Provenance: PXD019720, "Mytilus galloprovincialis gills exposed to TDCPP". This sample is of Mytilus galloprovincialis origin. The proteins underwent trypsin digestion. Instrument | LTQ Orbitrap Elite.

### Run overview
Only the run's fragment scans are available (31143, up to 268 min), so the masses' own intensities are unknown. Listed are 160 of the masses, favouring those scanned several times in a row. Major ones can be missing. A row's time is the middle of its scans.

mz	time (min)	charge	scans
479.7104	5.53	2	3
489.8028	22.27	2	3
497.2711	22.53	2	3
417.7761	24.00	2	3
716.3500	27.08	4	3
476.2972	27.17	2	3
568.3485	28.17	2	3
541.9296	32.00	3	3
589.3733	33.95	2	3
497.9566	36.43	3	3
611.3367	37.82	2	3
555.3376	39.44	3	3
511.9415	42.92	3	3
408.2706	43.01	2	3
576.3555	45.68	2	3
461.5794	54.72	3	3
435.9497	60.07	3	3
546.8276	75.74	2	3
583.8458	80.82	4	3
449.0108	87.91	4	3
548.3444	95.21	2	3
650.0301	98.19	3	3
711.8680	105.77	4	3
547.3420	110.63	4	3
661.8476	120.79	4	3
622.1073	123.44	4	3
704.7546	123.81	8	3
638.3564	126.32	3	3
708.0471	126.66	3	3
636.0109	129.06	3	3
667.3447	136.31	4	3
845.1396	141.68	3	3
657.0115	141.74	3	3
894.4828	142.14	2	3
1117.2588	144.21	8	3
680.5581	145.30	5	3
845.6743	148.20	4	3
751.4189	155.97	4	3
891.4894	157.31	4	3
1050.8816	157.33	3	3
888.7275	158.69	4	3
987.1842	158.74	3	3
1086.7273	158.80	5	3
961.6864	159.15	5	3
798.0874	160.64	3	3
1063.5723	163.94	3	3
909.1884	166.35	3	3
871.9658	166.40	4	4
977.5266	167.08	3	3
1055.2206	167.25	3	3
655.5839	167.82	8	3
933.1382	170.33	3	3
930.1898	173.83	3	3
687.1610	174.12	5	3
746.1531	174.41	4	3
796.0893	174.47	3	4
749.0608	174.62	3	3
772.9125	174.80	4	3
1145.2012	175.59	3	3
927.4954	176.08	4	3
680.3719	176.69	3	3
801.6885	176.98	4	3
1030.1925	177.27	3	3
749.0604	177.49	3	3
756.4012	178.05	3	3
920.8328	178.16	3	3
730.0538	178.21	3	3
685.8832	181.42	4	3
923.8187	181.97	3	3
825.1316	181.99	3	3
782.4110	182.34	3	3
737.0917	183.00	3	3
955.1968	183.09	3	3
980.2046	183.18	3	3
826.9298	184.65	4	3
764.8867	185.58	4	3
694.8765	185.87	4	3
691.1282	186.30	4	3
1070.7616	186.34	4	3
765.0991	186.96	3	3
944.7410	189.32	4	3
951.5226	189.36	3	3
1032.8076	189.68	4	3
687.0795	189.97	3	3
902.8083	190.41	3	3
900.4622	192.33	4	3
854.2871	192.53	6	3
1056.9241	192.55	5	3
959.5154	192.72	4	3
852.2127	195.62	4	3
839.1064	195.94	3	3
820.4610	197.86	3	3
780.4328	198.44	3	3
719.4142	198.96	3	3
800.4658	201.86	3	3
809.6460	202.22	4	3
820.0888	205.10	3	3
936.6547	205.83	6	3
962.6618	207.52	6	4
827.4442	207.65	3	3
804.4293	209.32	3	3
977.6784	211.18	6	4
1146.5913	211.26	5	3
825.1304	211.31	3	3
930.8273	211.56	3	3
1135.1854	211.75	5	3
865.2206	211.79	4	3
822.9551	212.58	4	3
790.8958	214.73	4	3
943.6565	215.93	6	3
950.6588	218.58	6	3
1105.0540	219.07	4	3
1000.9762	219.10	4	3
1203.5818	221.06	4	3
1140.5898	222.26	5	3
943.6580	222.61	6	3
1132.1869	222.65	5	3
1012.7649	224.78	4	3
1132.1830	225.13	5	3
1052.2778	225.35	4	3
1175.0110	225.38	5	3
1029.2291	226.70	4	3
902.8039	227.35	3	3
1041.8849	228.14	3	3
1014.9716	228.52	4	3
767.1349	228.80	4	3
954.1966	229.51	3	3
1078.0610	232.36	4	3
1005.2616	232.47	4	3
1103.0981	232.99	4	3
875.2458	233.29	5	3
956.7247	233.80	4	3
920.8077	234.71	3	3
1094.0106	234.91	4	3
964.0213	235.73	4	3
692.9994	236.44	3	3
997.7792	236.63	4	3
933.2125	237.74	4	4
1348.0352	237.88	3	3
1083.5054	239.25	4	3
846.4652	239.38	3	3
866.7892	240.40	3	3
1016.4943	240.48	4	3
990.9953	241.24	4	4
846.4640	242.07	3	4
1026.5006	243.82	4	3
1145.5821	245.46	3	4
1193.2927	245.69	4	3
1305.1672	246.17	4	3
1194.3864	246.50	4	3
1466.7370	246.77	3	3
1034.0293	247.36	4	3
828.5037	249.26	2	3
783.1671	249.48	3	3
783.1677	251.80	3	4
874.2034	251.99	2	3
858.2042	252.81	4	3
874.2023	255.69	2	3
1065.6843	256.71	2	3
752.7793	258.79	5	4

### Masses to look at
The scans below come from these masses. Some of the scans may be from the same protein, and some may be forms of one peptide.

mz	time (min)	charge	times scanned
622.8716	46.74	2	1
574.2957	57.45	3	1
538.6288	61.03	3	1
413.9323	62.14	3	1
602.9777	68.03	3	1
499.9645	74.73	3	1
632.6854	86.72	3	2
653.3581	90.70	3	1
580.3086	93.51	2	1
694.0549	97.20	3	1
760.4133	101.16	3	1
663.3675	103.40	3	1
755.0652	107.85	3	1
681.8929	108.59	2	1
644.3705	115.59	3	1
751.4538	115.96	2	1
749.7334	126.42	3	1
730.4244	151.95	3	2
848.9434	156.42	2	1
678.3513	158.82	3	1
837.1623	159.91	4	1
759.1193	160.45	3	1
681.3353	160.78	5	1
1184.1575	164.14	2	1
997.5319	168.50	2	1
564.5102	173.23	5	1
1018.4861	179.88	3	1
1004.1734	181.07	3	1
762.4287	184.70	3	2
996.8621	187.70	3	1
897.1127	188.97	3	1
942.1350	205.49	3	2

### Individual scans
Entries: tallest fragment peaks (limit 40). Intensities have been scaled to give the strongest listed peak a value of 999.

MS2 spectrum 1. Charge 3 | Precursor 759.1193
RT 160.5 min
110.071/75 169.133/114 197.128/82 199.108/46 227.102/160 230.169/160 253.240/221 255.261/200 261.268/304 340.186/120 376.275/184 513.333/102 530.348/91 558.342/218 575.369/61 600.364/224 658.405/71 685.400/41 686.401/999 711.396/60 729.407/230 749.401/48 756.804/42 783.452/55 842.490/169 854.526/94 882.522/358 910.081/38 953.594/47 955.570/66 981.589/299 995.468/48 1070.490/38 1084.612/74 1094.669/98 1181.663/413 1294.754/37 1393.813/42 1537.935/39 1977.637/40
Candidate: (tmt)-TNLQPVVLPEILESHK(tmt)
Posterior probability: 99%
Protein: Dynein heavy chain, axonemal (MGAL_10B002920, A0A8B6BVQ6)
Ion assignments:
* 110.071 = imm(H)
* 169.133 = int(PV-CO)
* 197.128 = int(PV)
* 199.108 = int(PE-CO)
* 227.102 = int(PE)
* 230.169 = intact tag
* 340.186 = int(LPE)
* 376.275 = y_1
* 513.333 = y_2
* 530.348 = a_3
* 558.342 = b_3
* 600.364 = y_3
* 658.405 = a_4
* 686.401 = b_4
* 711.396 = y_4-H2O
* 729.407 = y_4
* 783.452 = b_5
* 842.490 = y_5
* 854.526 = a_6
* 882.522 = b_6
* 953.594 = a_7
* 955.570 = y_6
* 981.589 = b_7
* 1084.612 = y_7
* 1094.669 = b_8
* 1181.663 = y_8
* 1294.754 = y_9
* 1393.813 = y_10

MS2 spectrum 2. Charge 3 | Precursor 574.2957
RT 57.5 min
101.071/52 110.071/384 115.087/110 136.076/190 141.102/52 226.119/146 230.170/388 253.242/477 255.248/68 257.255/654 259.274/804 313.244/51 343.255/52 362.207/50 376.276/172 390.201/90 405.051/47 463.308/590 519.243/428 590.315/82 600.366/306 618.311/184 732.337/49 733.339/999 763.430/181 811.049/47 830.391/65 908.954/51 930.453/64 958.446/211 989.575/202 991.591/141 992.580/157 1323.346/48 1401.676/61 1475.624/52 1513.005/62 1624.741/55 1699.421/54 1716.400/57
Candidate: (tmt)-C(cam)EVDPQYHSK(tmt)
Posterior probability: 99%
Protein: K Homology domain-containing protein (MGAL_10B007732, A0A8B6CAW3)
Ion assignments:
* 101.071 = imm(Q)
* 110.071 = imm(H)
* 136.076 = imm(Y)
* 226.119 = int(PQ)
* 230.170 = intact tag
* 362.207 = a_1
* 376.276 = y_1
* 390.201 = b_1
* 463.308 = y_2
* 519.243 = b_2
* 590.315 = a_3
* 600.366 = y_3
* 618.311 = b_3
* 733.339 = b_4
* 763.430 = y_4
* 830.391 = b_5
* 930.453 = a_6
* 958.446 = b_6

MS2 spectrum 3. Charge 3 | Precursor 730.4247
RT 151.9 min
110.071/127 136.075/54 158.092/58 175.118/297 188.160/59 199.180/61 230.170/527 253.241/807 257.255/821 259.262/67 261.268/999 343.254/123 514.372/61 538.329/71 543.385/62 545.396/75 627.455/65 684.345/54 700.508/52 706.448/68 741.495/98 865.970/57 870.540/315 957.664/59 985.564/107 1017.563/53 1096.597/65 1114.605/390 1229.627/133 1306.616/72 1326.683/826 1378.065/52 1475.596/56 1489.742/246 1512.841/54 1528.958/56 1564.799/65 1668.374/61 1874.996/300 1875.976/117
Candidate: (tmt)-LK(tmt)YPDEDENILLLR
Posterior probability: 99%
Protein: Dynein heavy chain, axonemal (MGAL_10B002920, A0A8B6BVQ6)
Ion assignments:
* 136.075 = imm(Y)
* 158.092 = y_1-NH3
* 175.118 = y_1
* 230.170 = intact tag
* 343.254 = b_1
* 514.372 = y_4
* 538.329 = b_5(2+)
* 627.455 = y_5
* 700.508 = b_2
* 741.495 = y_6
* 870.540 = y_7
* 985.564 = y_8
* 1096.597 = y_9-H2O
* 1114.605 = y_9
* 1229.627 = y_10
* 1326.683 = y_11
* 1489.742 = y_12

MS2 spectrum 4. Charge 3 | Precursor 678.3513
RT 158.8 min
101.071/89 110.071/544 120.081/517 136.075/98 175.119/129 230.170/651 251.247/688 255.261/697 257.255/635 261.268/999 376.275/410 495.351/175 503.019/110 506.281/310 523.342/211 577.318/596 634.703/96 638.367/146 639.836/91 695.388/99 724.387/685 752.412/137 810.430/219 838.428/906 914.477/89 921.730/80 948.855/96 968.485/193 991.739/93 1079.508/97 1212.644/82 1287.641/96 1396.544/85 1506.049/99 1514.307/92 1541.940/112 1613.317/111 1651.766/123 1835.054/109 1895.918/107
Candidate: (tmt)-FEAFNVQDTNDFK(tmt)
Posterior probability: 99%
Protein: Thioredoxin 1 (MGAL_10B034854, A0A8B6E8Z9)
Ion assignments:
* 101.071 = imm(Q)
* 120.081 = imm(F)
* 230.170 = intact tag
* 376.275 = y_1
* 506.281 = b_2
* 523.342 = y_2
* 577.318 = b_3
* 638.367 = y_3
* 724.387 = b_4
* 752.412 = y_4
* 810.430 = a_5
* 838.428 = b_5
* 968.485 = y_6
* 1079.508 = y_7-NH3

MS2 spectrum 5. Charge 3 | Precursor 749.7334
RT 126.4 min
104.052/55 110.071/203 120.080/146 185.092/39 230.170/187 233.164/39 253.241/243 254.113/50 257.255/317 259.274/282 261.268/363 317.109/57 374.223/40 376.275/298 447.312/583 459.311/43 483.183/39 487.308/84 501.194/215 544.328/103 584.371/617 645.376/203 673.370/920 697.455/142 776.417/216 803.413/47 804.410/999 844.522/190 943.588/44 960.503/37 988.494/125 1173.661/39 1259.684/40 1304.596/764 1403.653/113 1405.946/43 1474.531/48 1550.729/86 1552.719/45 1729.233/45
Candidate: (tmt)-GSLGEMPSSGGDVFIHAK(tmt)
Posterior probability: 99%
Protein: Dyp-type peroxidase C-terminal domain-containing protein (MGAL_10B038734, A0A8B6GYJ9)
Ion assignments:
* 104.052 = imm(M)
* 110.071 = imm(H)
* 120.080 = imm(F)
* 185.092 = int(PS)
* 230.170 = intact tag
* 317.109 = int(SGGD)
* 374.223 = b_2
* 376.275 = y_1
* 447.312 = y_2
* 459.311 = a_3
* 487.308 = b_3
* 501.194 = int(PSSGGD)
* 544.328 = b_4
* 584.371 = y_3
* 645.376 = a_5
* 673.370 = b_5
* 697.455 = y_4
* 776.417 = a_6
* 804.410 = b_6
* 844.522 = y_5
* 943.588 = y_6
* 960.503 = a_8
* 988.494 = b_8
* 1259.684 = y_10
* 1304.596 = b_12
* 1403.653 = b_13
* 1550.729 = b_14

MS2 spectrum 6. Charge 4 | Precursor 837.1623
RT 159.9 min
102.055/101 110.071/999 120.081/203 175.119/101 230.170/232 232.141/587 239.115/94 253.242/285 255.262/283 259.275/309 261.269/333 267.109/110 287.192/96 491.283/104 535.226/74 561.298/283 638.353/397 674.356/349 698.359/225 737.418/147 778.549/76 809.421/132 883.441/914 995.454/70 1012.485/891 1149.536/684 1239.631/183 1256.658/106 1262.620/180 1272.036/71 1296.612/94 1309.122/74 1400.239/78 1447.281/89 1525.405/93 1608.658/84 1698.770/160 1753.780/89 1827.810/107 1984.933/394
Candidate: (tmt)-GFGFVTFRDPQC(cam)VDEVLHEGQHTIDGR
Posterior probability: 99%
Protein: RNA-binding protein Musashi (MGAL_10B036119, A0A8B6D2Y9)
Ion assignments:
* 102.055 = imm(E)
* 110.071 = imm(H)
* 120.081 = imm(F)
* 175.119 = y_1
* 230.170 = intact tag
* 232.141 = y_2
* 239.115 = int(HT)
* 267.109 = int(HE)
* 287.192 = b_1
* 491.283 = b_3
* 561.298 = y_5
* 638.353 = b_4
* 698.359 = y_6
* 737.418 = b_5
* 883.441 = y_8
* 995.454 = y_9-NH3
* 1012.485 = y_9
* 1149.536 = y_10
* 1239.631 = b_9-NH3
* 1256.658 = b_9
* 1262.620 = y_11
* 1296.612 = y_22-NH3(2+)
* 1984.933 = b_15

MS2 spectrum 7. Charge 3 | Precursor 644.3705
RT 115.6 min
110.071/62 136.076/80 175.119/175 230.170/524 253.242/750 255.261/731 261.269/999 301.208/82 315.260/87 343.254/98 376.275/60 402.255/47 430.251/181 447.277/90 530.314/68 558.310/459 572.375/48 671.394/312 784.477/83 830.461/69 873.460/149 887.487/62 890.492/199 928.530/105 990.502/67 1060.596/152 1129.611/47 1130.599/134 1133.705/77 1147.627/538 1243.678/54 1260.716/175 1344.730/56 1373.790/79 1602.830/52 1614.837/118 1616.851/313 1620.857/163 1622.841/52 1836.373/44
Candidate: (tmt)-AEQLISGLGGEK(tmt)DR
Posterior probability: 99%
Protein: Dynein heavy chain, axonemal (MGAL_10B002920, A0A8B6BVQ6)
Ion assignments:
* 175.119 = y_1
* 230.170 = intact tag
* 301.208 = b_1
* 402.255 = a_2
* 430.251 = b_2
* 530.314 = a_3
* 558.310 = b_3
* 671.394 = b_4
* 784.477 = b_5
* 873.460 = y_6-NH3
* 890.492 = y_6
* 928.530 = b_7
* 1060.596 = y_8
* 1129.611 = y_9-H2O
* 1130.599 = y_9-NH3
* 1147.627 = y_9
* 1243.678 = y_10-NH3
* 1260.716 = y_10
* 1373.790 = y_11

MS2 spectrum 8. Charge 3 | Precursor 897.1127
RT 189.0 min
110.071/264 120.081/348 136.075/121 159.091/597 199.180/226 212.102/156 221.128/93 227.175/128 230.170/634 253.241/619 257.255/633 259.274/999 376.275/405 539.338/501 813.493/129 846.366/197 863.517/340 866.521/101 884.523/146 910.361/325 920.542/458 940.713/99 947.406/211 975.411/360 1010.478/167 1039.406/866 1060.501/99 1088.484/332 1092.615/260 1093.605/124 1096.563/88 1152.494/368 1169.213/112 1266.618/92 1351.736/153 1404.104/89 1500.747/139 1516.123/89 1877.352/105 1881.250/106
Candidate: (tmt)-M(ox)SDESDEIWAGVGFGPNIYK(tmt)
Posterior probability: 90%
Protein: Dyp-type peroxidase C-terminal domain-containing protein (MGAL_10B038734, A0A8B6GYJ9)
Ion assignments:
* 120.081 = imm(F)
* 136.075 = imm(Y)
* 159.091 = imm(W)
* 230.170 = intact tag
* 376.275 = y_1
* 539.338 = y_2
* 846.366 = b_6-CH4SO
* 863.517 = y_5
* 910.361 = b_6
* 920.542 = y_6
* 975.411 = b_7-CH4SO
* 1039.406 = b_7
* 1152.494 = b_8

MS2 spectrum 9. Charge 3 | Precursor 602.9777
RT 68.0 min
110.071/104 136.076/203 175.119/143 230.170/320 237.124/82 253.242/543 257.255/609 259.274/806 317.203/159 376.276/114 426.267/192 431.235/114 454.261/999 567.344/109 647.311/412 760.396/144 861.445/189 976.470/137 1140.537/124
Candidate: (tmt)-SHITYDTLSEQQR
Posterior probability: 99%
Protein: Kinesin-like protein (MGAL_10B032452, A0A8B6EJE5)
Ion assignments:
* 110.071 = imm(H)
* 136.076 = imm(Y)
* 175.119 = y_1
* 230.170 = intact tag
* 317.203 = b_1
* 426.267 = a_2
* 431.235 = y_3
* 454.261 = b_2
* 567.344 = b_3
* 647.311 = y_5
* 760.396 = y_6
* 861.445 = y_7
* 976.470 = y_8

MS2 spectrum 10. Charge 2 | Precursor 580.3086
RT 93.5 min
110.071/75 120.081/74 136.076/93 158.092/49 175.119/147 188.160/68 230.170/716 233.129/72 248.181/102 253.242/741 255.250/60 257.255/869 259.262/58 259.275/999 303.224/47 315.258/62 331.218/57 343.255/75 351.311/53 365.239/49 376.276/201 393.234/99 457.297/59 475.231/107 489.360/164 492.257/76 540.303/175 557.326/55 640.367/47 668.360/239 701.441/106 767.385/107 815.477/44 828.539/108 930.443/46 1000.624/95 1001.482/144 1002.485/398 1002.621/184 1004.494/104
Candidate: (tmt)-YFQPYGR
Posterior probability: 98%
Protein: Uncharacterized protein (MGAL_10B067178, A0A8B6BNE8)
Ion assignments:
* 120.081 = imm(F)
* 136.076 = imm(Y)
* 158.092 = y_1-NH3
* 175.119 = y_1
* 230.170 = intact tag
* 365.239 = a_1
* 393.234 = b_1
* 475.231 = y_4-NH3
* 492.257 = y_4
* 540.303 = b_2
* 640.367 = a_3
* 668.360 = b_3
* 767.385 = y_6

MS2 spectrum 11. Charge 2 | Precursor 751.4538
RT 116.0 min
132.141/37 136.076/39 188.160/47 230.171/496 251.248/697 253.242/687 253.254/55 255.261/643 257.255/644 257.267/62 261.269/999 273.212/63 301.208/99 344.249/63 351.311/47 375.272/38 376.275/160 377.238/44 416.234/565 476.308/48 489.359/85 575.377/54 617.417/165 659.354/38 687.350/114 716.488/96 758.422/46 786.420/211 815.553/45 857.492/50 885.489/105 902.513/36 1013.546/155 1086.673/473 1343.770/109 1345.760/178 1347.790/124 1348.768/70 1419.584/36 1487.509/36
Candidate: (tmt)-ADPSSVVQLK(tmt)
Posterior probability: 99%
Protein: Kinesin-like protein (MGAL_10B032452, A0A8B6EJE5)
Ion assignments:
* 230.171 = intact tag
* 273.212 = a_1
* 301.208 = b_1
* 376.275 = y_1
* 416.234 = b_2
* 489.359 = y_2
* 617.417 = y_3
* 659.354 = a_5
* 687.350 = b_5
* 716.488 = y_4
* 758.422 = a_6
* 786.420 = b_6
* 815.553 = y_5
* 857.492 = a_7
* 885.489 = b_7
* 1013.546 = b_8
* 1086.673 = y_8

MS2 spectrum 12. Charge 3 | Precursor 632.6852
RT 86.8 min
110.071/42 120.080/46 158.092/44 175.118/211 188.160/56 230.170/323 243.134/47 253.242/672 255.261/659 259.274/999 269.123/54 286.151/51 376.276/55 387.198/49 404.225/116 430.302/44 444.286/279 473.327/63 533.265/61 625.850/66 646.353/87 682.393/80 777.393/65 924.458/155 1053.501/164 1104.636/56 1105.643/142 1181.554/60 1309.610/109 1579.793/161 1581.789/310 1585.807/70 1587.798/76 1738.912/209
Candidate: (tmt)-K(tmt)QQEFMLETQR
Posterior probability: 99%
Protein: Plasminogen receptor (KT) (MGAL_10B078552, A0A8B6H5B8)
Ion assignments:
* 120.080 = imm(F)
* 158.092 = y_1-NH3
* 175.118 = y_1
* 230.170 = intact tag
* 286.151 = y_2-NH3
* 387.198 = y_3-NH3
* 404.225 = y_3
* 533.265 = y_4
* 625.850 = b_6(2+)
* 646.353 = y_5
* 682.393 = b_7(2+)
* 777.393 = y_6
* 924.458 = y_7
* 1053.501 = y_8
* 1181.554 = y_9
* 1309.610 = y_10

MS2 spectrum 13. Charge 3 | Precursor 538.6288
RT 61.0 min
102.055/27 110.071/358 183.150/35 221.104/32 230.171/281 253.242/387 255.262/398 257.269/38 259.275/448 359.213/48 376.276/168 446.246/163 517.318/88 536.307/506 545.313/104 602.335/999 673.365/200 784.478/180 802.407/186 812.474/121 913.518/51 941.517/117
Candidate: (tmt)-ESVGPIEHC(cam)K(tmt)
Posterior probability: 99%
Protein: Dynein heavy chain, axonemal (MGAL_10B002920, A0A8B6BVQ6)
Ion assignments:
* 102.055 = imm(E)
* 110.071 = imm(H)
* 230.171 = intact tag
* 359.213 = b_1
* 376.276 = y_1
* 446.246 = b_2
* 517.318 = a_3
* 536.307 = y_2
* 545.313 = b_3
* 602.335 = b_4
* 673.365 = y_3
* 784.478 = a_6
* 802.407 = y_4
* 812.474 = b_6
* 913.518 = a_7
* 941.517 = b_7

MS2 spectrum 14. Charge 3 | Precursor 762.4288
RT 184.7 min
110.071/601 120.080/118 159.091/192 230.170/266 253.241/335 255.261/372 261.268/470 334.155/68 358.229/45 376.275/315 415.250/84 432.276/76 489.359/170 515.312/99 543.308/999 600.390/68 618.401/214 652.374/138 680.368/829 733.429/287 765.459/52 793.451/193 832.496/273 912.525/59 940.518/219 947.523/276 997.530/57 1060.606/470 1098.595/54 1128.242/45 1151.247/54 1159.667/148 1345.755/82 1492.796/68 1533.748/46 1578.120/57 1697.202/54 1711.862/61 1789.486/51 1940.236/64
Candidate: (tmt)-QGQHLFWVLDVDELK(tmt)
Posterior probability: 99%
Protein: C-type lectin domain-containing protein (MGAL_10B057134, A0A8B6GLI0)
Ion assignments:
* 110.071 = imm(H)
* 120.080 = imm(F)
* 159.091 = imm(W)
* 230.170 = intact tag
* 334.155 = int(FW)
* 358.229 = b_1
* 376.275 = y_1
* 415.250 = b_2
* 489.359 = y_2
* 515.312 = a_3
* 543.308 = b_3
* 600.390 = y_3-H2O
* 618.401 = y_3
* 652.374 = a_4
* 680.368 = b_4
* 733.429 = y_4
* 765.459 = a_5
* 793.451 = b_5
* 832.496 = y_5
* 912.525 = a_6
* 940.518 = b_6
* 947.523 = y_6
* 1060.606 = y_7
* 1159.667 = y_8
* 1345.755 = y_9

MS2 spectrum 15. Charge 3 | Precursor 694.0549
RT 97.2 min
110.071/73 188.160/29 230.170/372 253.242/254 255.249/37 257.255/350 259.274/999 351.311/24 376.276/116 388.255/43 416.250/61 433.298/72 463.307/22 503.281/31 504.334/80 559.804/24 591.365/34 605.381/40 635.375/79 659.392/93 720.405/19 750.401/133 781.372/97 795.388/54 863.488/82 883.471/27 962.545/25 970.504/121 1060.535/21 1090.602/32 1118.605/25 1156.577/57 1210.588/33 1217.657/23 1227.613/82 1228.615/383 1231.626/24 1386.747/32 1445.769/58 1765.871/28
Candidate: (tmt)-K(tmt)EGNC(cam)AVIDMAGK(tmt)
Posterior probability: 99%
Protein: Uncharacterized protein (MGAL_10B084488, A0A8B6G2Q0)
Ion assignments:
* 230.170 = intact tag
* 376.276 = y_1
* 433.298 = y_2
* 504.334 = y_3
* 559.804 = b_6(2+)
* 635.375 = y_4
* 750.401 = y_5
* 863.488 = y_6
* 962.545 = y_7
* 1090.602 = a_6
* 1118.605 = b_6
* 1217.657 = b_7
* 1445.769 = b_9

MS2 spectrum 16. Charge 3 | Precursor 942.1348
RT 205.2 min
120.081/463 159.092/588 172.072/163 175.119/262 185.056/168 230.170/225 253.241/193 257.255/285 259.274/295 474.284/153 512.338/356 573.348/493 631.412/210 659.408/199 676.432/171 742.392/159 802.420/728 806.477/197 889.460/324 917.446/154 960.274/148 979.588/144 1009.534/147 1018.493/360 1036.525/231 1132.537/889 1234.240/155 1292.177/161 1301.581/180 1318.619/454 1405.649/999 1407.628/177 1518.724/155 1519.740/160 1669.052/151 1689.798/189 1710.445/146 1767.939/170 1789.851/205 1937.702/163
Candidate: DDPGK(tmt)FFVGNLSWNTDNDVLWR
Posterior probability: 99%
Protein: RNA-binding protein Musashi (MGAL_10B036119, A0A8B6D2Y9)
Ion assignments:
* 120.081 = imm(F)
* 159.092 = imm(W)
* 172.072 = int(GN)
* 175.119 = y_1
* 230.170 = intact tag
* 474.284 = y_3
* 512.338 = int(PGK(tmt))
* 573.348 = y_4
* 659.408 = int(PGK(tmt)F)
* 742.392 = b_5
* 802.420 = y_6
* 806.477 = int(PGK(tmt)FF)
* 889.460 = b_6
* 917.446 = y_7
* 1018.493 = y_8
* 1036.525 = b_7
* 1132.537 = y_9
* 1301.581 = y_10-NH3
* 1318.619 = y_10
* 1405.649 = y_11
* 1518.724 = y_12
* 1519.740 = y_12 iso1
* 1689.798 = y_14

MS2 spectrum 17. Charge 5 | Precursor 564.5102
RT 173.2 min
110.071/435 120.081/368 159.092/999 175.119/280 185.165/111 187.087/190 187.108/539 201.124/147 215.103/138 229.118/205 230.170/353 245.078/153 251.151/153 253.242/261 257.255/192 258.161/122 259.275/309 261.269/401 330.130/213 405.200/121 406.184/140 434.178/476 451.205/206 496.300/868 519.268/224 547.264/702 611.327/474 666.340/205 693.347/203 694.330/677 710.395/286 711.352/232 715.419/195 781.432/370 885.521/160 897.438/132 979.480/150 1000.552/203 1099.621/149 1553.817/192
Candidate: QGQHLFWVLDVDELK(tmt)AVDHLAR
Posterior probability: 90%
Protein: C-type lectin domain-containing protein (MGAL_10B057134, A0A8B6GLI0)
Ion assignments:
* 110.071 = imm(H)
* 120.081 = imm(F)
* 159.092 = imm(W)
* 175.119 = y_1
* 187.108 = int(DV-CO)
* 201.124 = int(LD-CO)
* 215.103 = int(DV)
* 229.118 = int(LD)
* 230.170 = intact tag
* 245.078 = int(DE)
* 251.151 = int(HL)
* 330.130 = int(DVD)
* 434.178 = b_4-NH3
* 451.205 = b_4
* 496.300 = y_4
* 547.264 = b_5-NH3
* 611.327 = y_5
* 693.347 = b_6-H2O
* 694.330 = b_6-NH3
* 710.395 = y_6
* 711.352 = b_6
* 715.419 = int(DELK(tmt))
* 781.432 = y_7
* 897.438 = b_7
* 979.480 = b_8-NH3

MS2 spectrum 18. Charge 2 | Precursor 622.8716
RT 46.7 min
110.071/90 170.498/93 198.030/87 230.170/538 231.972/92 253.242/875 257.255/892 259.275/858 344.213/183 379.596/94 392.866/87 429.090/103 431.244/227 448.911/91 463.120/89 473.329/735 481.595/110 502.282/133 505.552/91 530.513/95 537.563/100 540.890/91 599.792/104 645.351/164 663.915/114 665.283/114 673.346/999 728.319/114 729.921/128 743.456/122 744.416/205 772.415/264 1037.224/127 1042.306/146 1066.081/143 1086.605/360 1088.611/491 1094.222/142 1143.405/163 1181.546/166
Candidate: (tmt)-NSAGNVPK(tmt)
Posterior probability: 65%
Not ruled out: another sequence or form, probability 35%
Protein: Apoptosis inhibitor 5 (MGAL_10B004225, A0A8B6BZA9), if the peptide is right
Ion assignments:
* 230.170 = intact tag
* 344.213 = b_1
* 431.244 = b_2
* 473.329 = y_2
* 502.282 = b_3
* 645.351 = a_5
* 673.346 = b_5
* 743.456 = y_5
* 744.416 = a_6
* 772.415 = b_6

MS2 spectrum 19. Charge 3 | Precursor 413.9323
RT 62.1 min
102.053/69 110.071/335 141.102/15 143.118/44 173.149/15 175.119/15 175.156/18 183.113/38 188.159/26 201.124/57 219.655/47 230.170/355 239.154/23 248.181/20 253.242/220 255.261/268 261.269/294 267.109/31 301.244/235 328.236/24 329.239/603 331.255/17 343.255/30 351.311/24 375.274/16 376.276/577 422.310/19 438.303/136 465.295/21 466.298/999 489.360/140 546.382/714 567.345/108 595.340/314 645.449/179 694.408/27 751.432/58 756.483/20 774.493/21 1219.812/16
Candidate: (tmt)-VHEVGIK(tmt)
Posterior probability: 99%
Protein: K Homology domain-containing protein (MGAL_10B007732, A0A8B6CAW3)
Ion assignments:
* 110.071 = imm(H)
* 230.170 = intact tag
* 267.109 = int(HE)
* 301.244 = a_1
* 329.239 = b_1
* 376.276 = y_1
* 438.303 = a_2
* 466.298 = b_2
* 489.360 = y_2
* 546.382 = y_3
* 567.345 = a_3
* 595.340 = b_3
* 645.449 = y_4
* 694.408 = b_4
* 751.432 = b_5
* 756.483 = y_5-H2O
* 774.493 = y_5

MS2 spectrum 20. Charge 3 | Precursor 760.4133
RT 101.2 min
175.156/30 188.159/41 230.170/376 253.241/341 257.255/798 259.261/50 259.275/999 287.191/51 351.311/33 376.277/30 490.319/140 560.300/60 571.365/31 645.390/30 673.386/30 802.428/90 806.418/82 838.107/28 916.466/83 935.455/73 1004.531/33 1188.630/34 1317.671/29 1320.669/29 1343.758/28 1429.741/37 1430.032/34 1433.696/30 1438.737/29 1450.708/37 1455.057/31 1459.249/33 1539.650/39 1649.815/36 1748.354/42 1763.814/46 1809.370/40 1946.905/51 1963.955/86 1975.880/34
Candidate: (tmt)-GWSIENAK(tmt)ENSDNK(tmt)
Posterior probability: 99%
Protein: Uncharacterized protein (MGAL_10B084488, A0A8B6G2Q0)
Ion assignments:
* 230.170 = intact tag
* 287.191 = b_1
* 376.277 = y_1
* 490.319 = y_2
* 560.300 = b_3
* 645.390 = a_4
* 673.386 = b_4
* 802.428 = b_5
* 806.418 = y_5
* 916.466 = b_6
* 935.455 = y_6

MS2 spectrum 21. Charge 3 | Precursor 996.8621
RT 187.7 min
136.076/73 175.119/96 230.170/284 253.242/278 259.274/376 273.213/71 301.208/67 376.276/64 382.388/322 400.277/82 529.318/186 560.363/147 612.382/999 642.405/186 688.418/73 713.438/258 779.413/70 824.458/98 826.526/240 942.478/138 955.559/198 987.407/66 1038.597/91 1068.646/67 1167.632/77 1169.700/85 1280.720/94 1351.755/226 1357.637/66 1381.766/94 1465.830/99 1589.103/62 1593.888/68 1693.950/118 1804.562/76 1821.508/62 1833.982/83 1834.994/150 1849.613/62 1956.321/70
Candidate: (tmt)-SYIEGYQASQADAVVFAGLTGAPSK(tmt)
Posterior probability: 60%
Not ruled out: another sequence or form, probability 40%
Protein: Elongation factor 1-beta (MGAL_10B089654, A0A8B6H785), if the peptide is right
Ion assignments:
* 136.076 = imm(Y)
* 230.170 = intact tag
* 376.276 = y_1
* 560.363 = y_3
* 688.418 = y_5
* 779.413 = b_5
* 942.478 = b_6

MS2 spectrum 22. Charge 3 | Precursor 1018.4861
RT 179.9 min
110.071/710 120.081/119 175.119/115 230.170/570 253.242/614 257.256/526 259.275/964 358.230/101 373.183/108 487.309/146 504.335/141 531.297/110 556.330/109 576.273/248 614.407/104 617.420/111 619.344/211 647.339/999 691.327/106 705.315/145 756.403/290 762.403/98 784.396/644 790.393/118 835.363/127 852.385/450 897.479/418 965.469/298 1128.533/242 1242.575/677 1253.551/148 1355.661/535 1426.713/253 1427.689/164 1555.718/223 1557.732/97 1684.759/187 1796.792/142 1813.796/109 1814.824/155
Candidate: (tmt)-GLSC(cam)HLTQNEEEALNYLFEGETNR
Posterior probability: 99%
Protein: Kinesin-like protein (MGAL_10B032452, A0A8B6EJE5)
Ion assignments:
* 110.071 = imm(H)
* 120.081 = imm(F)
* 175.119 = y_1
* 230.170 = intact tag
* 373.183 = y_3-NH3
* 487.309 = b_3
* 576.273 = y_5
* 619.344 = a_4
* 647.339 = b_4
* 705.315 = y_6
* 756.403 = a_5
* 784.396 = b_5
* 835.363 = y_7-NH3
* 852.385 = y_7
* 897.479 = b_6
* 965.469 = y_8
* 1128.533 = y_9
* 1242.575 = y_10
* 1355.661 = y_11
* 1796.792 = y_15-NH3

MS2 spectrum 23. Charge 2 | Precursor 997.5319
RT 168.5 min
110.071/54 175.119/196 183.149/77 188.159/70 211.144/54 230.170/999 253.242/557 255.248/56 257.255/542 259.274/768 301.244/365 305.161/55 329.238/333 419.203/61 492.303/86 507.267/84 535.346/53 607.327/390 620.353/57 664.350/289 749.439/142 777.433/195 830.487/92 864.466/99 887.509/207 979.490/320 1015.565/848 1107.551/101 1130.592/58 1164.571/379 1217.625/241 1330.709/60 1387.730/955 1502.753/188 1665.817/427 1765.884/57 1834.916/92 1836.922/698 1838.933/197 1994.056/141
Candidate: (tmt)-VYDGISDQGPLLANFR
Posterior probability: 99%
Protein: CUB domain-containing protein (MGAL_10B088625, A0A8B6EH01)
Ion assignments:
* 175.119 = y_1
* 183.149 = int(PL-CO)
* 211.144 = int(PL)
* 230.170 = intact tag
* 301.244 = a_1
* 305.161 = y_2-NH3
* 329.238 = b_1
* 419.203 = y_3-NH3
* 492.303 = b_2
* 507.267 = y_4
* 607.327 = b_3
* 620.353 = y_5
* 664.350 = b_4
* 749.439 = a_5
* 777.433 = b_5
* 830.487 = y_7
* 864.466 = b_6
* 887.509 = y_8
* 979.490 = b_7
* 1015.565 = y_9
* 1107.551 = b_8
* 1130.592 = y_10
* 1164.571 = b_9
* 1217.625 = y_11
* 1330.709 = y_12
* 1387.730 = y_13
* 1502.753 = y_14
* 1665.817 = y_15
* 1994.056 = parent

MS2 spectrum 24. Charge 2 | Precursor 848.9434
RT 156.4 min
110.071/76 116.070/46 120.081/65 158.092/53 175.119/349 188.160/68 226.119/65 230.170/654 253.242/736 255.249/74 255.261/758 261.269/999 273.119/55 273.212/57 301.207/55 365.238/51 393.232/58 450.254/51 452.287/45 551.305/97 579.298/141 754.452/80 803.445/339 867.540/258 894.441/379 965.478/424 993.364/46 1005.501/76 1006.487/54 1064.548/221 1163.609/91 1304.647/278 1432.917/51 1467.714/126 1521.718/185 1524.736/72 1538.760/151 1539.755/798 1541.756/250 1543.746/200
Candidate: (tmt)-YGELSDAVVIMDR
Posterior probability: 99%
Protein: RNA-binding protein Musashi (MGAL_10B036119, A0A8B6D2Y9)
Ion assignments:
* 158.092 = y_1-NH3
* 175.119 = y_1
* 230.170 = intact tag
* 273.119 = y_2-NH3
* 365.238 = a_1
* 393.232 = b_1
* 450.254 = b_2
* 551.305 = a_3
* 579.298 = b_3
* 803.445 = y_7
* 894.441 = b_6
* 965.478 = b_7
* 1005.501 = y_9
* 1064.548 = b_8
* 1163.609 = b_9
* 1304.647 = y_12

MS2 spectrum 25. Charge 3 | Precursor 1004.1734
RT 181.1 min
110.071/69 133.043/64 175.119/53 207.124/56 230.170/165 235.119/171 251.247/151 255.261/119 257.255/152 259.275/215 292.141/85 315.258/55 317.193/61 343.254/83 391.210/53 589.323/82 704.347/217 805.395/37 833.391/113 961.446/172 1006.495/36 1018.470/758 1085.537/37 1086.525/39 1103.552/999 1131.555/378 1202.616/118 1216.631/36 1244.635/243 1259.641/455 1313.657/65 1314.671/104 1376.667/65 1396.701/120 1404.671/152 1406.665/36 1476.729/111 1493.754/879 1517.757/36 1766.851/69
Candidate: (tmt)-IMDDEQGLLC(cam)IPHGVPTMQSIEAAR
Posterior probability: 99%
Protein: Plasminogen receptor (KT) (MGAL_10B078552, A0A8B6H5B8)
Ion assignments:
* 110.071 = imm(H)
* 133.043 = imm(C(cam))
* 175.119 = y_1
* 207.124 = int(PH-CO)
* 230.170 = intact tag
* 235.119 = int(PH)
* 292.141 = int(PHG)
* 315.258 = a_1
* 317.193 = y_3
* 343.254 = b_1
* 391.210 = int(PHGV)
* 589.323 = b_3
* 704.347 = b_4
* 805.395 = a_5
* 833.391 = b_5
* 961.446 = b_6
* 1006.495 = y_9
* 1018.470 = b_7
* 1085.537 = y_10-H2O
* 1086.525 = y_10-NH3
* 1103.552 = y_10
* 1131.555 = b_8
* 1202.616 = y_11
* 1244.635 = b_9
* 1259.641 = y_12
* 1376.667 = a_10
* 1396.701 = y_13
* 1404.671 = b_10
* 1476.729 = y_14-NH3
* 1493.754 = y_14
* 1517.757 = b_11
* 1766.851 = y_16

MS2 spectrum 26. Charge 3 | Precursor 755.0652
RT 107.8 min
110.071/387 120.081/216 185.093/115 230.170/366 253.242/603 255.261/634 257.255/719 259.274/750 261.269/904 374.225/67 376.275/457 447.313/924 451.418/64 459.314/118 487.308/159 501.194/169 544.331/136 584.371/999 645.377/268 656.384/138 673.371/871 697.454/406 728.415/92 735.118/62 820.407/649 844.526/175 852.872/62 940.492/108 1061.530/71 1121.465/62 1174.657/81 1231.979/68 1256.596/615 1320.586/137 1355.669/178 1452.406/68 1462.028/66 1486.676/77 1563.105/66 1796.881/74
Against scan 5, this peptide measures about 16.00 Da heavier. Recurring here: that scan's b_3, b_4, b_5, y_1, y_2, y_3, y_4 and y_5. Shifted by that mass: that scan's b_6 to 820.407, b_12 to 1320.586.
Candidate: (tmt)-GSLGEM(ox)PSSGGDVFIHAK(tmt)
Posterior probability: 99%
Protein: Dyp-type peroxidase C-terminal domain-containing protein (MGAL_10B038734, A0A8B6GYJ9)
Ion assignments:
* 110.071 = imm(H)
* 120.081 = imm(F)
* 185.093 = int(PS)
* 230.170 = intact tag
* 374.225 = b_2
* 376.275 = y_1
* 447.313 = y_2
* 459.314 = a_3
* 487.308 = b_3
* 501.194 = int(PSSGGD)
* 544.331 = b_4
* 584.371 = y_3
* 645.377 = a_5
* 673.371 = b_5
* 697.454 = y_4
* 820.407 = b_6
* 844.526 = y_5
* 940.492 = b_8-CH4SO
* 1256.596 = b_12-CH4SO
* 1320.586 = b_12
* 1355.669 = b_13-CH4SO

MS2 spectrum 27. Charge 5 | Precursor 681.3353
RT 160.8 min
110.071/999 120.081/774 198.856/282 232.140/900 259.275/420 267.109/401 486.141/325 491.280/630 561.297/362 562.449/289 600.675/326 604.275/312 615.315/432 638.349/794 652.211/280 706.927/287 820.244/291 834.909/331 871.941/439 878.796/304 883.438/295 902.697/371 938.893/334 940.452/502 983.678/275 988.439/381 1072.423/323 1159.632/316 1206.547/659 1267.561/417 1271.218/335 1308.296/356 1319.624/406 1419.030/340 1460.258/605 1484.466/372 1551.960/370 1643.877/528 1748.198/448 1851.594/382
Candidate: (tmt)-GFGFVTFRDPQC(cam)VDEVLHEGQH(cam)TIDGR
Posterior probability: 35%
Not ruled out: another sequence or form, probability 65%
Protein: RNA-binding protein Musashi (MGAL_10B036119, A0A8B6D2Y9), if the peptide is right
Ion assignments:
* 110.071 = imm(H)
* 120.081 = imm(F)
* 232.140 = y_2
* 491.280 = b_3
* 561.297 = y_5
* 638.349 = b_4
* 883.438 = y_7
* 940.452 = y_8
* 1206.547 = y_10
* 1319.624 = y_11

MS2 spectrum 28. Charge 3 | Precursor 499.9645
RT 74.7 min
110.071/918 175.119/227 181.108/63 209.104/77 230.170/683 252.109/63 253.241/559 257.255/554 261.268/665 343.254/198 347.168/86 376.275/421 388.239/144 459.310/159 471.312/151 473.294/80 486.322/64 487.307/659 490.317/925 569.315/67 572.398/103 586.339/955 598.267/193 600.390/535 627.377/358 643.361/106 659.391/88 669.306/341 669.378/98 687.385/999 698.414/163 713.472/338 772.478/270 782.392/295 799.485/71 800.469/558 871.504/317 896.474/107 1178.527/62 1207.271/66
Candidate: (tmt)-LQDTLAHNK(tmt)
Posterior probability: 99%
Protein: Dynein heavy chain, axonemal (MGAL_10B002920, A0A8B6BVQ6)
Ion assignments:
* 110.071 = imm(H)
* 181.108 = int(AH-CO)
* 209.104 = int(AH)
* 230.170 = intact tag
* 252.109 = int(HN)
* 343.254 = b_1
* 376.275 = y_1
* 471.312 = b_2
* 473.294 = y_2-NH3
* 490.317 = y_2
* 569.315 = b_3-NH3
* 586.339 = b_3
* 627.377 = y_3
* 659.391 = a_4
* 669.378 = b_4-H2O
* 687.385 = b_4
* 698.414 = y_4
* 772.478 = a_5
* 800.469 = b_5
* 871.504 = b_6

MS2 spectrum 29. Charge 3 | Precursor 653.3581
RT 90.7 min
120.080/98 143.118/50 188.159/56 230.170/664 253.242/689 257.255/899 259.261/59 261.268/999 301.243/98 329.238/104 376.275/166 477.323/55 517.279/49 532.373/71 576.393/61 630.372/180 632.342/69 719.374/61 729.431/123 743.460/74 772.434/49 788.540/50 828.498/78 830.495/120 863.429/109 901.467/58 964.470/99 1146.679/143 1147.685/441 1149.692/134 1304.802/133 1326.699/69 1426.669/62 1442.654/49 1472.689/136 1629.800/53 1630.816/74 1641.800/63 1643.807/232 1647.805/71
Candidate: (tmt)-VSSESSGTFSLDRK(tmt)
Posterior probability: 99%
Protein: CUB domain-containing protein (MGAL_10B088625, A0A8B6EH01)
Ion assignments:
* 120.080 = imm(F)
* 230.170 = intact tag
* 301.243 = a_1
* 329.238 = b_1
* 376.275 = y_1
* 532.373 = y_2
* 630.372 = y_3-NH3
* 632.342 = b_4
* 719.374 = b_5
* 743.460 = y_4-NH3
* 830.495 = y_5-NH3
* 863.429 = b_7
* 964.470 = b_8
* 1326.699 = y_10
* 1426.669 = b_12
* 1629.800 = y_13
* 1630.816 = y_13 iso1

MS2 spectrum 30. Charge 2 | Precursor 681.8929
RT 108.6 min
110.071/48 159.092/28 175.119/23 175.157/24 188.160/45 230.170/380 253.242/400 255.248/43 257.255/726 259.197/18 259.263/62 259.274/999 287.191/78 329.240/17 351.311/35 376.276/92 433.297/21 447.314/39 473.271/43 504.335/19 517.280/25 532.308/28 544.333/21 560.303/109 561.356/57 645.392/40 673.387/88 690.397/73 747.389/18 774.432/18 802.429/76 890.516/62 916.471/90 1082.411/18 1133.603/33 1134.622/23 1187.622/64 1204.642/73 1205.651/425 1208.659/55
Relative to scan 20, the neutral mass is about 916.45 Da lighter. Shared peaks include that scan's b_1, b_3, b_4, b_5, b_6 and y_1.
Candidate: (tmt)-GWSIENAK(tmt)
Posterior probability: 99%
Protein: Uncharacterized protein (MGAL_10B084488, A0A8B6G2Q0)
Ion assignments:
* 159.092 = imm(W)
* 230.170 = intact tag
* 259.197 = a_1
* 287.191 = b_1
* 376.276 = y_1
* 447.314 = y_2
* 473.271 = b_2
* 532.308 = a_3
* 544.333 = y_3-NH3
* 560.303 = b_3
* 561.356 = y_3
* 645.392 = a_4
* 673.387 = b_4
* 690.397 = y_4
* 774.432 = a_5
* 802.429 = b_5
* 890.516 = y_6
* 916.471 = b_6

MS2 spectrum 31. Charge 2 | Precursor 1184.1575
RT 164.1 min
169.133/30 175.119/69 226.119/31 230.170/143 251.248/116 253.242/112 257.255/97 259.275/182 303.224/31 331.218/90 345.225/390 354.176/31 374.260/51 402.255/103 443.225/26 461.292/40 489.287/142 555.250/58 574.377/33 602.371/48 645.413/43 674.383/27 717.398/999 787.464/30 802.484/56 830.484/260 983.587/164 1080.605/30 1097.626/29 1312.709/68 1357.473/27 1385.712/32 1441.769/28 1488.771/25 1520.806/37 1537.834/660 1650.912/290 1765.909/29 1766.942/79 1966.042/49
Candidate: (tmt)-TASIDIPQQSNPVITIDGIR
Posterior probability: 75%
Not ruled out: another sequence or form, probability 25%
Ion assignments:
* 175.119 = y_1
* 226.119 = int(PQ)
* 230.170 = intact tag
* 303.224 = a_1
* 331.218 = b_1
* 345.225 = y_3
* 354.176 = int(PQQ)
* 374.260 = a_2
* 402.255 = b_2
* 443.225 = y_4-NH3
* 461.292 = a_3
* 489.287 = b_3
* 555.250 = int(PQQSN)
* 574.377 = a_4
* 602.371 = b_4
* 674.383 = y_6
* 717.398 = b_5
* 787.464 = y_7
* 802.484 = a_6
* 830.484 = b_6
* 983.587 = y_9
* 1080.605 = y_10-NH3
* 1097.626 = y_10
* 1520.806 = y_14-NH3
* 1537.834 = y_14
* 1650.912 = y_15

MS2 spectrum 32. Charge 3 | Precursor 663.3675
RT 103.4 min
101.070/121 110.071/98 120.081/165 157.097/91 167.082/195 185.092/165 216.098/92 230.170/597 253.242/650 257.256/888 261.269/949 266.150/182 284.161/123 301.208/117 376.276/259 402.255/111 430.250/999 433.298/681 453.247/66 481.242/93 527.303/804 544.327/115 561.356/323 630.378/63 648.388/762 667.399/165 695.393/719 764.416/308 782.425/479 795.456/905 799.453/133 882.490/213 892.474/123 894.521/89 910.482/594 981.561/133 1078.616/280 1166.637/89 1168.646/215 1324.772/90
Candidate: (tmt)-AEPPASQPSVFSQGK(tmt)
Posterior probability: 99%
Protein: Dyp-type peroxidase C-terminal domain-containing protein (MGAL_10B038734, A0A8B6GYJ9)
Ion assignments:
* 101.070 = imm(Q)
* 120.081 = imm(F)
* 157.097 = int(PS-CO)
* 167.082 = int(PS-H2O)
* 185.092 = int(PS)
* 216.098 = int(SQ)
* 230.170 = intact tag
* 266.150 = int(PPA)
* 284.161 = int(PSV)
* 301.208 = b_1
* 376.276 = y_1
* 402.255 = a_2
* 430.250 = b_2
* 433.298 = y_2
* 481.242 = int(PPASQ)
* 527.303 = b_3
* 544.327 = y_3-NH3
* 561.356 = y_3
* 630.378 = y_4-H2O
* 648.388 = y_4
* 667.399 = a_5
* 695.393 = b_5
* 764.416 = b_6-H2O
* 782.425 = b_6
* 795.456 = y_5
* 882.490 = a_7
* 892.474 = b_7-H2O
* 894.521 = y_6
* 910.482 = b_7
* 981.561 = y_7
* 1078.616 = y_8

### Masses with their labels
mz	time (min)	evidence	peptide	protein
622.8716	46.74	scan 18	(tmt)-NSAGNVPK(tmt) (uncertain)	Apoptosis inhibitor 5 (A0A8B6BZA9), if the peptide is right
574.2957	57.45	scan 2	(tmt)-C(cam)EVDPQYHSK(tmt)	K Homology domain-containing protein (A0A8B6CAW3)
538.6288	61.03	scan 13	(tmt)-ESVGPIEHC(cam)K(tmt)	Dynein heavy chain, axonemal (A0A8B6BVQ6)
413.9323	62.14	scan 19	(tmt)-VHEVGIK(tmt)	K Homology domain-containing protein (A0A8B6CAW3)
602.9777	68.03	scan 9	(tmt)-SHITYDTLSEQQR	Kinesin-like protein (A0A8B6EJE5)
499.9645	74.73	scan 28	(tmt)-LQDTLAHNK(tmt)	Dynein heavy chain, axonemal (A0A8B6BVQ6)
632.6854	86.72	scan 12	(tmt)-K(tmt)QQEFMLETQR	Plasminogen receptor (KT) (A0A8B6H5B8)
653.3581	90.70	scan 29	(tmt)-VSSESSGTFSLDRK(tmt)	CUB domain-containing protein (A0A8B6EH01)
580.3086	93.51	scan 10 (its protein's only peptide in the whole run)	(tmt)-YFQPYGR	Uncharacterized protein (A0A8B6BNE8) (rests on one peptide)
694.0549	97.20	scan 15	(tmt)-K(tmt)EGNC(cam)AVIDMAGK(tmt)	Uncharacterized protein (A0A8B6G2Q0)
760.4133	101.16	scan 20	(tmt)-GWSIENAK(tmt)ENSDNK(tmt)	Uncharacterized protein (A0A8B6G2Q0)
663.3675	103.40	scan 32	(tmt)-AEPPASQPSVFSQGK(tmt)	Dyp-type peroxidase C-terminal domain-containing protein (A0A8B6GYJ9)
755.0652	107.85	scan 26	(tmt)-GSLGEM(ox)PSSGGDVFIHAK(tmt)	Dyp-type peroxidase C-terminal domain-containing protein (A0A8B6GYJ9)
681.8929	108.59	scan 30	(tmt)-GWSIENAK(tmt)	Uncharacterized protein (A0A8B6G2Q0)
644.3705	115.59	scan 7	(tmt)-AEQLISGLGGEK(tmt)DR	Dynein heavy chain, axonemal (A0A8B6BVQ6)
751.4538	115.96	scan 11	(tmt)-ADPSSVVQLK(tmt)	Kinesin-like protein (A0A8B6EJE5)
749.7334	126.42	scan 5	(tmt)-GSLGEMPSSGGDVFIHAK(tmt)	Dyp-type peroxidase C-terminal domain-containing protein (A0A8B6GYJ9)
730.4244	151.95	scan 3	(tmt)-LK(tmt)YPDEDENILLLR	Dynein heavy chain, axonemal (A0A8B6BVQ6)
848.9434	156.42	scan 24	(tmt)-YGELSDAVVIMDR	RNA-binding protein Musashi (A0A8B6D2Y9)
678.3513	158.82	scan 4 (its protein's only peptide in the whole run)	(tmt)-FEAFNVQDTNDFK(tmt)	Thioredoxin 1 (A0A8B6E8Z9) (rests on one peptide)
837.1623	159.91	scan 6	(tmt)-GFGFVTFRDPQC(cam)VDEVLHEGQHTIDGR	RNA-binding protein Musashi (A0A8B6D2Y9)
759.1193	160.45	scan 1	(tmt)-TNLQPVVLPEILESHK(tmt)	Dynein heavy chain, axonemal (A0A8B6BVQ6)
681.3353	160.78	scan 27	(tmt)-GFGFVTFRDPQC(cam)VDEVLHEGQH(cam)TIDGR (only a guess)	RNA-binding protein Musashi (A0A8B6D2Y9), if the peptide is right
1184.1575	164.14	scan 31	(tmt)-TASIDIPQQSNPVITIDGIR (uncertain)	-
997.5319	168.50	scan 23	(tmt)-VYDGISDQGPLLANFR	CUB domain-containing protein (A0A8B6EH01)
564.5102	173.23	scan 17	QGQHLFWVLDVDELK(tmt)AVDHLAR	C-type lectin domain-containing protein (A0A8B6GLI0)
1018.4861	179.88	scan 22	(tmt)-GLSC(cam)HLTQNEEEALNYLFEGETNR	Kinesin-like protein (A0A8B6EJE5)
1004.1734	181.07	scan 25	(tmt)-IMDDEQGLLC(cam)IPHGVPTMQSIEAAR	Plasminogen receptor (KT) (A0A8B6H5B8)
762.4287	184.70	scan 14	(tmt)-QGQHLFWVLDVDELK(tmt)	C-type lectin domain-containing protein (A0A8B6GLI0)
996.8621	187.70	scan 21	(tmt)-SYIEGYQASQADAVVFAGLTGAPSK(tmt) (uncertain)	Elongation factor 1-beta (A0A8B6H785), if the peptide is right
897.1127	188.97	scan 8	(tmt)-M(ox)SDESDEIWAGVGFGPNIYK(tmt)	Dyp-type peroxidase C-terminal domain-containing protein (A0A8B6GYJ9)
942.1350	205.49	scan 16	DDPGK(tmt)FFVGNLSWNTDNDVLWR	RNA-binding protein Musashi (A0A8B6D2Y9)

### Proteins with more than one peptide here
- Scans 1, 3, 7, 13 and 28: 5 peptides of Dynein heavy chain, axonemal (MGAL_10B002920, A0A8B6BVQ6). These scans cover residues 447-462, 472-481, 1508-1521, 2839-2847 and 2867-2880 of its 3340 residues.
- Scans 2 and 19: 2 peptides of K Homology domain-containing protein (MGAL_10B007732, A0A8B6CAW3). These scans cover residues 892-898 and 1055-1064 of its 1268 residues.
- Scans 5, 8, 26 and 32: 3 peptides of Dyp-type peroxidase C-terminal domain-containing protein (MGAL_10B038734, A0A8B6GYJ9). These scans cover residues 77-91, 129-148 and 165-182 of its 385 residues.
- Scans 6, 16 and 24: 3 peptides of RNA-binding protein Musashi (MGAL_10B036119, A0A8B6D2Y9). These scans cover residues 5-26, 31-43 and 50-76 of its 88 residues. Scan 27 may belong here too.
- Scans 9, 11 and 22: 3 peptides of Kinesin-like protein (MGAL_10B032452, A0A8B6EJE5). These scans cover residues 211-234, 412-424 and 523-532 of its 849 residues.
- Scans 12 and 25: 2 peptides of Plasminogen receptor (KT) (MGAL_10B078552, A0A8B6H5B8). These scans cover residues 15-25 and 113-137 of its 153 residues.
- Scans 14 and 17: 2 peptides of C-type lectin domain-containing protein (MGAL_10B057134, A0A8B6GLI0). These scans cover residues 67-88 of its 107 residues.
- Scans 15, 20 and 30: 3 peptides of Uncharacterized protein (MGAL_10B084488, A0A8B6G2Q0). These scans cover residues 128-141 and 220-232 of its 248 residues.
- Scans 23 and 29: 2 peptides of CUB domain-containing protein (MGAL_10B088625, A0A8B6EH01). These scans cover residues 185-200 and 243-256 of its 636 residues.